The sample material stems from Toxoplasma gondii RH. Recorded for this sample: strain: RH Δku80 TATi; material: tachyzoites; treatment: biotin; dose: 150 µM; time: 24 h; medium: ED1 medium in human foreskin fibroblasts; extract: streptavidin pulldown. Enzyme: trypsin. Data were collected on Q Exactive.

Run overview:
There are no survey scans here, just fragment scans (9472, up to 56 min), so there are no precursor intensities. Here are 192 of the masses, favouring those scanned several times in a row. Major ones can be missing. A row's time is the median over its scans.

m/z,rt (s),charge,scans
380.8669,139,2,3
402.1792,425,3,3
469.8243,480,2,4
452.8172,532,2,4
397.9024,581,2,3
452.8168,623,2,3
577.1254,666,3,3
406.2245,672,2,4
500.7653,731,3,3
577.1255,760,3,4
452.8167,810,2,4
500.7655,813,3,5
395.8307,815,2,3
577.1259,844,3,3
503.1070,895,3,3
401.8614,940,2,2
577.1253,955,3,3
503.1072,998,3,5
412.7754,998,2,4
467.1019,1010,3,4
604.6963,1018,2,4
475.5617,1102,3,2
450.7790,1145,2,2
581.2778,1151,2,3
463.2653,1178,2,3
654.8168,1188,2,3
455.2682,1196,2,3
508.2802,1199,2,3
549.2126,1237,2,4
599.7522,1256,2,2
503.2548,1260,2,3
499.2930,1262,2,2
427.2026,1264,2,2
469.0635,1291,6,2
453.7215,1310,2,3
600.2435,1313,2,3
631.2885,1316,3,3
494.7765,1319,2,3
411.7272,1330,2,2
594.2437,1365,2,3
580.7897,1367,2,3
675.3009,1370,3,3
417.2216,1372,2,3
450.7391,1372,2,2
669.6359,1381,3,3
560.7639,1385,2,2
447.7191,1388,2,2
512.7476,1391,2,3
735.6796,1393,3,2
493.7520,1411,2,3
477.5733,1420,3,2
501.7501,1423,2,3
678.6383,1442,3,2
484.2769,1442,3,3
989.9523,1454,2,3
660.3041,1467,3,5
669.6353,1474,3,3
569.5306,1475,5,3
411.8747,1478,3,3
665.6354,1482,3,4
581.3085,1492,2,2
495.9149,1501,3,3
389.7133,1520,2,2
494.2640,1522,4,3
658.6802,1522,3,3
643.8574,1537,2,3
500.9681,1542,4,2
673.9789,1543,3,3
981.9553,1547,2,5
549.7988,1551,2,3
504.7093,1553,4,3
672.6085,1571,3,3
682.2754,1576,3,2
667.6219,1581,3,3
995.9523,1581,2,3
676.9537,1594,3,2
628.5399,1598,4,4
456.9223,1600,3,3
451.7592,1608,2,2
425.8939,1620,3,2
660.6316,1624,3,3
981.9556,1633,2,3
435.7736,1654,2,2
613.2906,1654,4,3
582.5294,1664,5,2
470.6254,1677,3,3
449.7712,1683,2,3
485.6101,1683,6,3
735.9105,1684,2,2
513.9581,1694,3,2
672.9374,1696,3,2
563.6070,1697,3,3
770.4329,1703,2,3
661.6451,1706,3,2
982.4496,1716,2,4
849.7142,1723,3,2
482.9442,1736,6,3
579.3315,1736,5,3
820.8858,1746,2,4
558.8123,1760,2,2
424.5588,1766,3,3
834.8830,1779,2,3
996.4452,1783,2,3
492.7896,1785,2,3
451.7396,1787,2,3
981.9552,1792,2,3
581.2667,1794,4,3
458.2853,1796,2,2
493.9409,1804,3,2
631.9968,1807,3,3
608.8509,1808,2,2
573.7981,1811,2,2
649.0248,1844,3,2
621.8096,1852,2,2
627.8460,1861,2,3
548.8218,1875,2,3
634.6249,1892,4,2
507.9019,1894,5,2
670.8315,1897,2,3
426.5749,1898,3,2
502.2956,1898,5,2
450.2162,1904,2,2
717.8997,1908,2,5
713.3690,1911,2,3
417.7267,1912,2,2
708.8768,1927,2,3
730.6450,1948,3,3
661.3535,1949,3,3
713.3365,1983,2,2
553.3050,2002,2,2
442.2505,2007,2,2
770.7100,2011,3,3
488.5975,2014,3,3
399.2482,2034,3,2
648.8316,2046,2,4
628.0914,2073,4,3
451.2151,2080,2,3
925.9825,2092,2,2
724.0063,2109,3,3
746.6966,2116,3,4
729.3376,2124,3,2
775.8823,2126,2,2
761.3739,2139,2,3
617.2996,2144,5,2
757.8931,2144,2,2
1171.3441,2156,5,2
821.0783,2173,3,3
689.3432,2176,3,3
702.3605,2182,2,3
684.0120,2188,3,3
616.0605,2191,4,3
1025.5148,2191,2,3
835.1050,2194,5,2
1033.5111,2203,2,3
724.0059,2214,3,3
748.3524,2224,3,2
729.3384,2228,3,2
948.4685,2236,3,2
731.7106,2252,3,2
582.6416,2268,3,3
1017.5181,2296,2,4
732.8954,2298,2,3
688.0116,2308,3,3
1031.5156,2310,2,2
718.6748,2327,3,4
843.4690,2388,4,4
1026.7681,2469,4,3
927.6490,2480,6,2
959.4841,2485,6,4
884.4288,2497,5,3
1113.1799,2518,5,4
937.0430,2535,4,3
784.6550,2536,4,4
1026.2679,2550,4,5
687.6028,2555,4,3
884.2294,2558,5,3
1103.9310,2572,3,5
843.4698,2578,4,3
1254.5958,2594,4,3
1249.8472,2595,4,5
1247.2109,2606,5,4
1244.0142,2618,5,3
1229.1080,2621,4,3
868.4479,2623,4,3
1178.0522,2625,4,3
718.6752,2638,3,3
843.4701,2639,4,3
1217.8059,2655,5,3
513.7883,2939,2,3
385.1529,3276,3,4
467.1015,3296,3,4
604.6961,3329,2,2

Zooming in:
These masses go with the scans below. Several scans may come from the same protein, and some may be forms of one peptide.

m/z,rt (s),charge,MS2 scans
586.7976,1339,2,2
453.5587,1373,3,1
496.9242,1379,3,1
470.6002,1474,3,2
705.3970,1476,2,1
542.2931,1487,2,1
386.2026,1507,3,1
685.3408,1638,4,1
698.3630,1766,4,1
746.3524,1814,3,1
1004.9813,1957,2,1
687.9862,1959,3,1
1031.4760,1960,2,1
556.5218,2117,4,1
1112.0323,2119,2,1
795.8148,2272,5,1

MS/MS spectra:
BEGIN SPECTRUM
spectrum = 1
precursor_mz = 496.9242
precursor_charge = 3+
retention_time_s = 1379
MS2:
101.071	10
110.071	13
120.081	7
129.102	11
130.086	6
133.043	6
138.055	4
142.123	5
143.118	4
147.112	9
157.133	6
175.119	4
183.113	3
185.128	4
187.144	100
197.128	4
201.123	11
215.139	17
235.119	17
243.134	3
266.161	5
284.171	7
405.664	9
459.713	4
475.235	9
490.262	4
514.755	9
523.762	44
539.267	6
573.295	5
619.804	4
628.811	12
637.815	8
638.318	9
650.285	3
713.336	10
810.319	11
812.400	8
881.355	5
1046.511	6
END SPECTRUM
Candidate: TIEVPHVHYEHK - 99%
What each peak is: 110.071 (imm. H), 129.102 (y1-H2O), 130.086 (y1-NH3), 147.112 (y1), 187.144 (a2), 197.128 (b2-H2O), 215.139 (b2), 235.119 (int PH), 243.134 (int IE), 266.161 (y2-H2O), 284.171 (y2), 475.235 (y7++), 514.755 (y8-H2O++), 523.762 (y8++), 573.295 (y9++), 628.811 (y10-H2O++), 637.815 (y10++), 638.318 (y10++ isotope), 713.336 (y5), 812.400 (y6), 1046.511 (y8)

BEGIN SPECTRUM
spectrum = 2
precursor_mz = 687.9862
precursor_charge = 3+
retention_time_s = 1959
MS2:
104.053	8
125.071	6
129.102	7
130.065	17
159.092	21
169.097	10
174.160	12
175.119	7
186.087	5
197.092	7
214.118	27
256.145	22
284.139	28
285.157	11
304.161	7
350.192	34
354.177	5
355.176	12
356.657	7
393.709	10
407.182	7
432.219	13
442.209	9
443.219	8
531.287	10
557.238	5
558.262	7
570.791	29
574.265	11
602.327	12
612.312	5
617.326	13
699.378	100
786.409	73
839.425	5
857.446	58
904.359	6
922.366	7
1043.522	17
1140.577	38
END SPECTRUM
Candidate: VNASAMSC[Carbamidomethyl]TPWASPAVQER - 99%
What each peak is: 104.053 (imm. M), 159.092 (imm. W), 169.097 (int PA), 175.119 (y1), 186.087 (int NA), 197.092 (b2-NH3), 214.118 (b2), 256.145 (int PW-CO), 284.139 (int PW), 285.157 (b3), 304.161 (y2), 350.192 (y6++), 354.177 (b4-H2O), 355.176 (int PWA), 393.709 (y7++), 432.219 (y3), 442.209 (int PWAS), 443.219 (b5), 531.287 (y4), 557.238 (b6-NH3), 570.791 (y10++), 574.265 (b6), 602.327 (y5), 612.312 (y11-H2O++), 699.378 (y6), 786.409 (y7), 857.446 (y8), 904.359 (b9-H2O), 922.366 (b9), 1043.522 (y9), 1140.577 (y10)

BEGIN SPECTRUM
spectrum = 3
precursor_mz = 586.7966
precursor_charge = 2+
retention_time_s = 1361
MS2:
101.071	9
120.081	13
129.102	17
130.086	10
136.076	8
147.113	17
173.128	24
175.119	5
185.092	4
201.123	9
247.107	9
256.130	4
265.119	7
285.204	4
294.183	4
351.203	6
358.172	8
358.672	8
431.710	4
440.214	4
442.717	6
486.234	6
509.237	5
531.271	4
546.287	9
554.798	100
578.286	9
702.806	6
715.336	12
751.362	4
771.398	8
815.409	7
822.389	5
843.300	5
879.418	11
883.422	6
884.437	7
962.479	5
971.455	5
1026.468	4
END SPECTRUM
Candidate: RGVM[Oxidation]AYQGFK - 90%
What each peak is: 101.071 (imm. Q), 120.081 (imm. F), 129.102 (y1-H2O), 130.086 (y1-NH3), 136.076 (imm. Y), 147.113 (y1), 285.204 (a3), 294.183 (y2), 351.203 (y3), 440.214 (b8++), 531.271 (b5), 554.798 (prec-CH4SO++), 578.286 (prec-NH3++), 822.389 (b7), 879.418 (b8), 962.479 (b9-CH4SO), 1026.468 (b9)

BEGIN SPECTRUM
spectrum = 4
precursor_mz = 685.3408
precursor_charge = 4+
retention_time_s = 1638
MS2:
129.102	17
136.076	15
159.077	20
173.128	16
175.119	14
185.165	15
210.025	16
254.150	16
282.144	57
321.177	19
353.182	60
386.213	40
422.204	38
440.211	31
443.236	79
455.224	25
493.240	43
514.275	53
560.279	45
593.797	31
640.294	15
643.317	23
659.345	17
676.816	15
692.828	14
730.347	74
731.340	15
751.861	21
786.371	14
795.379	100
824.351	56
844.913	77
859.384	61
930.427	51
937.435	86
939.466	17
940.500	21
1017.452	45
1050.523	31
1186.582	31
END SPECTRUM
Candidate: TVNAHGDEIIVSTQSPHEQQVFSSK - 90%
What each peak is: 129.102 (y1-H2O), 173.128 (a2), 321.177 (y3), 593.797 (y10++), 692.828 (y12-NH3++), 751.861 (y13++), 786.371 (y14-H2O++), 795.379 (y14++), 824.351 (b8), 844.913 (y15++), 937.435 (b9), 1050.523 (b10), 1186.582 (y10)

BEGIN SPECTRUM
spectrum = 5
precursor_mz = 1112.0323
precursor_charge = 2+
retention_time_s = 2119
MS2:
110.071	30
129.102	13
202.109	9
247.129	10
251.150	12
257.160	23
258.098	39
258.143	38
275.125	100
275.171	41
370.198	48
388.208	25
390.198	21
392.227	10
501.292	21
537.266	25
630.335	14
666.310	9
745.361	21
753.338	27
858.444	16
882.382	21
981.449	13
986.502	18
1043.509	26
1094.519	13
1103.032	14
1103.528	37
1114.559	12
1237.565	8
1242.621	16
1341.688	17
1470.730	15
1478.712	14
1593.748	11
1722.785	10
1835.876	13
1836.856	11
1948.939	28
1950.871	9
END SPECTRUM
Candidate: HHLIEDLQQQVESEFDQK - 99%
What each peak is: 110.071 (imm. H), 129.102 (y1-H2O), 247.129 (a2), 251.150 (int HL), 257.160 (y2-H2O), 258.143 (y2-NH3), 275.125 (b2), 275.171 (y2), 370.198 (b3-H2O), 388.208 (b3), 390.198 (y3), 501.292 (b4), 537.266 (y4), 630.335 (b5), 666.310 (y5), 745.361 (b6), 753.338 (y6), 858.444 (b7), 882.382 (y7), 981.449 (y8), 986.502 (b8), 1043.509 (y17++), 1103.032 (prec-H2O++), 1103.528 (prec-NH3++), 1114.559 (b9), 1237.565 (y10), 1242.621 (b10), 1341.688 (b11), 1470.730 (b12), 1478.712 (y12), 1593.748 (y13), 1722.785 (y14), 1835.876 (y15)

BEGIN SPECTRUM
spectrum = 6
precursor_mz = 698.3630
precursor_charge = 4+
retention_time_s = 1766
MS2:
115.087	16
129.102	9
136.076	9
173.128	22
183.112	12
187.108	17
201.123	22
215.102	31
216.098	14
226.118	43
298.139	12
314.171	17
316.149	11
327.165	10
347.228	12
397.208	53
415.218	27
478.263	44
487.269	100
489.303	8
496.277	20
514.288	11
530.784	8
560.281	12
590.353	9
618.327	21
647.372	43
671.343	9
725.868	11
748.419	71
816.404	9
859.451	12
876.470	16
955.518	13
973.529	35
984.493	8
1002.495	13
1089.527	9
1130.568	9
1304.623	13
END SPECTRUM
Candidate: VDVTVSQSPAGPHSPLSASPQTGTAASLK - 99%
What each peak is: 129.102 (y1-H2O), 187.108 (a2), 201.123 (y4-NH3++), 215.102 (b2), 216.098 (int SQ), 226.118 (int PQ), 298.139 (int DVT-H2O), 314.171 (b3), 316.149 (int DVT), 327.165 (int PQT), 347.228 (y3), 397.208 (b4-H2O), 415.218 (b4), 478.263 (y10-H2O++), 487.269 (y10++), 489.303 (y5), 496.277 (b5-H2O), 514.288 (b5), 530.784 (y11++), 590.353 (y6), 647.372 (y7), 748.419 (y8), 816.404 (b8), 859.451 (y27+++), 876.470 (y9), 955.518 (y10-H2O), 973.529 (y10), 984.493 (b10), 1130.568 (y24-NH3++)

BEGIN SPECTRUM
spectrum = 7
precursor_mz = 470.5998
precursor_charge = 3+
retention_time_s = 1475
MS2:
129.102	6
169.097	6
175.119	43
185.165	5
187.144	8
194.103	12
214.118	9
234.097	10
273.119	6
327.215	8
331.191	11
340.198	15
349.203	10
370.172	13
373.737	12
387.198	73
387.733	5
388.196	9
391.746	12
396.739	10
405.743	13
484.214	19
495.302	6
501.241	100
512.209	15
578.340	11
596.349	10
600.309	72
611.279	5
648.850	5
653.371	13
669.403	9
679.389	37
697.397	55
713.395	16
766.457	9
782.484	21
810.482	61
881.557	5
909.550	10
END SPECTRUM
Candidate: LGRPATTLVNPDR - 99%
What each peak is: 169.097 (int PA), 175.119 (y1), 194.103 (y3++), 214.118 (int VN), 273.119 (y2-NH3), 327.215 (b3), 340.198 (b7-H2O++), 349.203 (b7++), 370.172 (y3-NH3), 387.198 (y3), 396.739 (b8-H2O++), 405.743 (b8++), 484.214 (y4-NH3), 495.302 (b5), 501.241 (y4), 578.340 (b6-H2O), 596.349 (b6), 600.309 (y5), 648.850 (y12++), 669.403 (a7), 679.389 (b7-H2O), 697.397 (b7), 713.395 (y6), 782.484 (a8), 810.482 (b8), 881.557 (a9), 909.550 (b9)

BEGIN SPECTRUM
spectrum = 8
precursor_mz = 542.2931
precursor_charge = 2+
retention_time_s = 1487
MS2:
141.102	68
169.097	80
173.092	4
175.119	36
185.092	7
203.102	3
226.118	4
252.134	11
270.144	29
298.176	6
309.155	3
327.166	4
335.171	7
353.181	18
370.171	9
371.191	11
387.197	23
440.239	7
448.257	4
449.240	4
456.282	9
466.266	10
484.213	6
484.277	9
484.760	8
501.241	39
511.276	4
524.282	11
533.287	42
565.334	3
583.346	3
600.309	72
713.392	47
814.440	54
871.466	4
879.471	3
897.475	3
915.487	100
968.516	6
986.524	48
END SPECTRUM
Relative to scan 7, the neutral mass is about 326.21 Da lighter. Shared peaks include that scan's y1, y3, y4, y5 and y6. Shifted by that mass: scan 7's b5 to 169.097 (b2 here), b6 to 270.144 (b3 here), b7 to 371.191 (b4 here), b8 to 484.277 (b5 here), b9 to 583.346 (b6 here).
Candidate: PATTLVNPDR - 99%
What each peak is: 141.102 (a2), 169.097 (b2), 173.092 (int AT), 175.119 (y1), 185.092 (int TT-H2O), 203.102 (int TT), 252.134 (b3-H2O), 270.144 (b3), 353.181 (b4-H2O), 370.171 (y3-NH3), 371.191 (b4), 387.197 (y3), 449.240 (y8-H2O++), 456.282 (a5), 466.266 (b5-H2O), 484.213 (y4-NH3), 484.277 (b5), 484.760 (y9-H2O++), 501.241 (y4), 533.287 (prec-H2O++), 565.334 (b6-H2O), 583.346 (b6), 600.309 (y5), 713.392 (y6), 814.440 (y7), 897.475 (y8-H2O), 915.487 (y8), 968.516 (y9-H2O), 986.524 (y9)

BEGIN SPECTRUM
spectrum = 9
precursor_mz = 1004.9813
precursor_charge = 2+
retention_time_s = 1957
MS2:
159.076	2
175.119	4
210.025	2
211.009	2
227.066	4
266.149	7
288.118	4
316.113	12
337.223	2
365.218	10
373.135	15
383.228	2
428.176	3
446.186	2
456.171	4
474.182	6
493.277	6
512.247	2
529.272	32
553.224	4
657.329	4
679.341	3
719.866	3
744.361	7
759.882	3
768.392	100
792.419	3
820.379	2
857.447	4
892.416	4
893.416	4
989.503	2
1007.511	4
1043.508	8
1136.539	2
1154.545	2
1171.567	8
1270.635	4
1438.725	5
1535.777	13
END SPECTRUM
Candidate: [Acetyl]-SDAGTPPAVQGELSQPQER - 99%
What each peak is: 159.076 (int GT), 175.119 (y1), 227.066 (b2-H2O), 266.149 (int PPA), 288.118 (a3), 316.113 (b3), 365.218 (int PPAV), 373.135 (b4), 446.186 (a5), 456.171 (b5-H2O), 474.182 (b5), 493.277 (int PPAVQ), 512.247 (y4-NH3), 529.272 (y4), 553.224 (b6-H2O), 657.329 (y5), 719.866 (y13++), 744.361 (y6), 759.882 (y14-NH3++), 768.392 (y14++), 820.379 (b9-H2O), 857.447 (y7), 1043.508 (y9), 1154.545 (y10-NH3), 1171.567 (y10), 1270.635 (y11), 1438.725 (y13), 1535.777 (y14)

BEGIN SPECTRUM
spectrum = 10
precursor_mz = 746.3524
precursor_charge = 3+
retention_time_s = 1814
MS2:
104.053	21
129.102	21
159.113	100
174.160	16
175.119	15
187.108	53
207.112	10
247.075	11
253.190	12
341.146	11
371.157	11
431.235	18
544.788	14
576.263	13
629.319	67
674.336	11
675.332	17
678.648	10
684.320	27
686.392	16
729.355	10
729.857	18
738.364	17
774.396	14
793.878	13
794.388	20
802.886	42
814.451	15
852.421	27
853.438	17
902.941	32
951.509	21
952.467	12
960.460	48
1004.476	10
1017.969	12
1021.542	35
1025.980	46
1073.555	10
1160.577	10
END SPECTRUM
Candidate: SVMDTVEQMQHHQAAIAANR - 99%
What each peak is: 104.053 (imm. M), 159.113 (a2), 175.119 (y1), 187.108 (b2), 247.075 (int MD), 431.235 (y4), 544.788 (y10++), 674.336 (y12++), 684.320 (y18+++), 686.392 (y7), 729.857 (y13-NH3++), 738.364 (y13++), 793.878 (y14-H2O++), 802.886 (y14++), 814.451 (y8), 852.421 (y15++), 902.941 (y16++), 951.509 (y9), 960.460 (y17++), 1025.980 (y18++)

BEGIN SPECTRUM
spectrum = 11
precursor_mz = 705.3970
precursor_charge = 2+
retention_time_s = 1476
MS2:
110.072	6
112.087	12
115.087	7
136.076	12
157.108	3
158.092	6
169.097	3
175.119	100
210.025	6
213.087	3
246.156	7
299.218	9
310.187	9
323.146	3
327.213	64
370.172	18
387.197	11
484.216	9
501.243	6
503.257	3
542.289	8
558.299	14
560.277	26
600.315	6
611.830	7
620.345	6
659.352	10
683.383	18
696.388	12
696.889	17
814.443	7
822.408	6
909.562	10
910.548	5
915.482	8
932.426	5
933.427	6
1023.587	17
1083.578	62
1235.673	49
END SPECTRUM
The same neutral mass as scan 7, in a different charge state and at about the same time. Recurring here: that scan's b3, b9, y1, y3, y4 and y5.
Candidate: LGRPATTLVNPDR - 99%
What each peak is: 112.087 (imm. R-NH3), 157.108 (y1-H2O), 158.092 (y1-NH3), 169.097 (int PA), 175.119 (y1), 213.087 (int PD), 299.218 (a3), 310.187 (b3-NH3), 327.213 (b3), 370.172 (y3-NH3), 387.197 (y3), 484.216 (y4-NH3), 501.243 (y4), 542.289 (y10++), 600.315 (y5), 611.830 (y11-NH3++), 620.345 (y11++), 696.388 (prec-H2O++), 696.889 (prec-NH3++), 814.443 (y7), 909.562 (b9), 915.482 (y8), 1023.587 (b10), 1083.578 (y10), 1235.673 (b12)

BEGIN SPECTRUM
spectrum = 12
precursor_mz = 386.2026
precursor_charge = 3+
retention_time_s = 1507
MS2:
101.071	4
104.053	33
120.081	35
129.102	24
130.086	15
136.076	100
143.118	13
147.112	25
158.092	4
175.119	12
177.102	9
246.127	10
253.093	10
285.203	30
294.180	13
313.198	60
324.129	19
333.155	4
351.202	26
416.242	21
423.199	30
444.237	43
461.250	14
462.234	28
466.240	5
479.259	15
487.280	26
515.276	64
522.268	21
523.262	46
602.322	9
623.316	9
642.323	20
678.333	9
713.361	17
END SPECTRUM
Relative to scan 3, this peptide measures about 15.99 Da lighter. Recurring here: that scan's y1, y2 and y3. Moved by the same mass: scan 3's b5 to 515.276.
Candidate: RGVMAYQGFK - 99%
What each peak is: 101.071 (imm. Q), 104.053 (imm. M), 120.081 (imm. F), 129.102 (y1-H2O), 130.086 (y1-NH3), 136.076 (imm. Y), 147.112 (y1), 285.203 (a3), 294.180 (y2), 313.198 (b3), 333.155 (int QGF), 351.202 (y3), 416.242 (a4), 444.237 (b4), 461.250 (y4-H2O), 462.234 (y4-NH3), 479.259 (y4), 487.280 (a5), 515.276 (b5), 642.323 (y5), 678.333 (b6), 713.361 (y6)

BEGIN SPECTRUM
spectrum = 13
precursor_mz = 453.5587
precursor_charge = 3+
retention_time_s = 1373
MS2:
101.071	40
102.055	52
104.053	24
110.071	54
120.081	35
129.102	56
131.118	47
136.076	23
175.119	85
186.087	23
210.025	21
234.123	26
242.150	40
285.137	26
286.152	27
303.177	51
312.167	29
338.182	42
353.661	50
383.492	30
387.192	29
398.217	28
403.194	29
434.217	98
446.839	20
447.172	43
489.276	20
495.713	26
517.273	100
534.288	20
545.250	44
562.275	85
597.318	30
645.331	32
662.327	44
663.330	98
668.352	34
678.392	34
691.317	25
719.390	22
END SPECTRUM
Candidate: LFHAQAEQMQR - 99%
What each peak is: 101.071 (imm. Q), 102.055 (imm. E), 104.053 (imm. M), 110.071 (imm. H), 120.081 (imm. F), 175.119 (y1), 286.152 (y2-NH3), 303.177 (y2), 398.217 (b3), 434.217 (y3), 545.250 (y4-NH3), 562.275 (y4), 597.318 (b5), 668.352 (b6), 691.317 (y5)

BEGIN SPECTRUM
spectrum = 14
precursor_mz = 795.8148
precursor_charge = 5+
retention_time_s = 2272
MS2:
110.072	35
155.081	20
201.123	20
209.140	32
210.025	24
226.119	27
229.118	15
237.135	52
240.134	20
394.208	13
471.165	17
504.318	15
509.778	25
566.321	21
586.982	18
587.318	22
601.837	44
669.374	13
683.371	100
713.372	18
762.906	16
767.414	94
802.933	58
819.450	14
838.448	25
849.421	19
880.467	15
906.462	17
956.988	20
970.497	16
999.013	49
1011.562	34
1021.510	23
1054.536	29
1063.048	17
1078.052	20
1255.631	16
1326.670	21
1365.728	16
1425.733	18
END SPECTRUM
Candidate: none found

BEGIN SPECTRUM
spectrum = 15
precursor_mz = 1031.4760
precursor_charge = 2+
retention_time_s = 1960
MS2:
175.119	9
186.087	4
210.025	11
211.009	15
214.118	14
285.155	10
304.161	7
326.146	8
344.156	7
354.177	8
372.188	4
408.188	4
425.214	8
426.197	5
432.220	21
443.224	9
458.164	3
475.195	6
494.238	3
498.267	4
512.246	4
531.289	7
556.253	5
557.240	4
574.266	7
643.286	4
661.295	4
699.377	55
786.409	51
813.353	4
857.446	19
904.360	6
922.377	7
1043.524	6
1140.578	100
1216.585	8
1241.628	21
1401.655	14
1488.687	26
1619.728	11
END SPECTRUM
The same neutral mass as scan 2, at another charge and at about the same time. Recurring here: scan 2's y2, y3, y4, y6, y7, y8, y9 and y10.
Candidate: VNASAMSC[Carbamidomethyl]TPWASPAVQER - 99%
What each peak is: 175.119 (y1), 186.087 (int NA), 214.118 (b2), 285.155 (b3), 304.161 (y2), 344.156 (int NASA), 354.177 (b4-H2O), 372.188 (b4), 425.214 (b5-H2O), 426.197 (b5-NH3), 432.220 (y3), 443.224 (b5), 531.289 (y4), 556.253 (b6-H2O), 557.240 (b6-NH3), 574.266 (b6), 643.286 (b7-H2O), 661.295 (b7), 699.377 (y6), 786.409 (y7), 857.446 (y8), 904.360 (b9-H2O), 922.377 (b9), 1043.524 (y9), 1140.578 (y10), 1241.628 (y11), 1401.655 (y12), 1488.687 (y13), 1619.728 (y14)

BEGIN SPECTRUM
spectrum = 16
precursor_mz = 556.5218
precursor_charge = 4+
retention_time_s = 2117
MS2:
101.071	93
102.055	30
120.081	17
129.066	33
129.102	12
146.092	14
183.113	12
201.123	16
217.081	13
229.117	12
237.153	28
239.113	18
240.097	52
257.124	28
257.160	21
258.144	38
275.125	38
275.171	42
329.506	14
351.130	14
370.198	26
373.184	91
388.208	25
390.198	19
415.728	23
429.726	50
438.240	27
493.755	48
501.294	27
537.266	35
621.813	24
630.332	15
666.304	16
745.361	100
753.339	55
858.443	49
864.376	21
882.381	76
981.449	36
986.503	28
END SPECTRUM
The same neutral mass as scan 5, in a different charge state and at about the same time. Shared peaks include that scan's b8, y2, y3, y4, y5, y6, y7 and y8.
Candidate: HHLIEDLQQQVESEFDQK - 99%
What each peak is: 101.071 (imm. Q), 102.055 (imm. E), 120.081 (imm. F), 129.102 (y1-H2O), 201.123 (int DL-CO), 217.081 (int ES), 229.117 (int DL), 257.124 (int QQ), 257.160 (y2-H2O), 258.144 (y2-NH3), 275.125 (b2), 275.171 (y2), 329.506 (b8+++), 370.198 (b3-H2O), 373.184 (b6++), 388.208 (b3), 390.198 (y3), 429.726 (b7++), 493.755 (b8++), 501.294 (b4), 537.266 (y4), 621.813 (b10++), 630.332 (b5), 666.304 (y5), 745.361 (b6), 753.339 (y6), 858.443 (b7), 864.376 (y7-H2O), 882.381 (y7), 981.449 (y8), 986.503 (b8)

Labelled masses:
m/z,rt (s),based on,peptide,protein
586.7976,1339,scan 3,RGVM[Oxidation]AYQGFK,Alveolin domain containing intermediate filament IMC3 (A0A0F7V9N9)
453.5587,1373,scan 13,LFHAQAEQMQR,"WD domain, G-beta repeat-containing protein (A0A125YVF2)"
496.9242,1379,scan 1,TIEVPHVHYEHK,Alveolin domain containing intermediate filament IMC3 (A0A0F7V9N9)
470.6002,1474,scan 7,LGRPATTLVNPDR,Alveolin domain containing intermediate filament IMC3 (A0A0F7V9N9)
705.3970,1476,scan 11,LGRPATTLVNPDR,Alveolin domain containing intermediate filament IMC3 (A0A0F7V9N9)
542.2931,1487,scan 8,PATTLVNPDR,Alveolin domain containing intermediate filament IMC3 (A0A0F7V9N9)
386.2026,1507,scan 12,RGVMAYQGFK,Alveolin domain containing intermediate filament IMC3 (A0A0F7V9N9)
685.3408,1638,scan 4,TVNAHGDEIIVSTQSPHEQQVFSSK,Pre-mRNA processing splicing factor PRP8 (B6KJP5)
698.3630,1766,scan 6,VDVTVSQSPAGPHSPLSASPQTGTAASLK,Alveolin domain containing intermediate filament IMC3 (A0A0F7V9N9)
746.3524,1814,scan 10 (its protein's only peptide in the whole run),SVMDTVEQMQHHQAAIAANR,Uncharacterized protein (B9PVX5) (rests on one peptide)
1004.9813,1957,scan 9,[Acetyl]-SDAGTPPAVQGELSQPQER,Alveolin domain containing intermediate filament IMC3 (A0A0F7V9N9)
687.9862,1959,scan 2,VNASAMSC[Carbamidomethyl]TPWASPAVQER,Alveolin domain containing intermediate filament IMC3 (A0A0F7V9N9)
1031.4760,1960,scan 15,VNASAMSC[Carbamidomethyl]TPWASPAVQER,Alveolin domain containing intermediate filament IMC3 (A0A0F7V9N9)
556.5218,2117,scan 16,HHLIEDLQQQVESEFDQK,Alveolin domain containing intermediate filament IMC3 (A0A0F7V9N9)
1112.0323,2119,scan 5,HHLIEDLQQQVESEFDQK,Alveolin domain containing intermediate filament IMC3 (A0A0F7V9N9)
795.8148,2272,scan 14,no label,-

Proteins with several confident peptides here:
- Scans 1, 2, 3, 5, 6, 7, 8, 9, 11, 12, 15 and 16: 8 peptides of Alveolin domain containing intermediate filament IMC3 (BN1205_038290, A0A0F7V9N9). These scans cover residues 2-20, 145-156, 325-366, 443-452 and 496-532 of its 538 residues.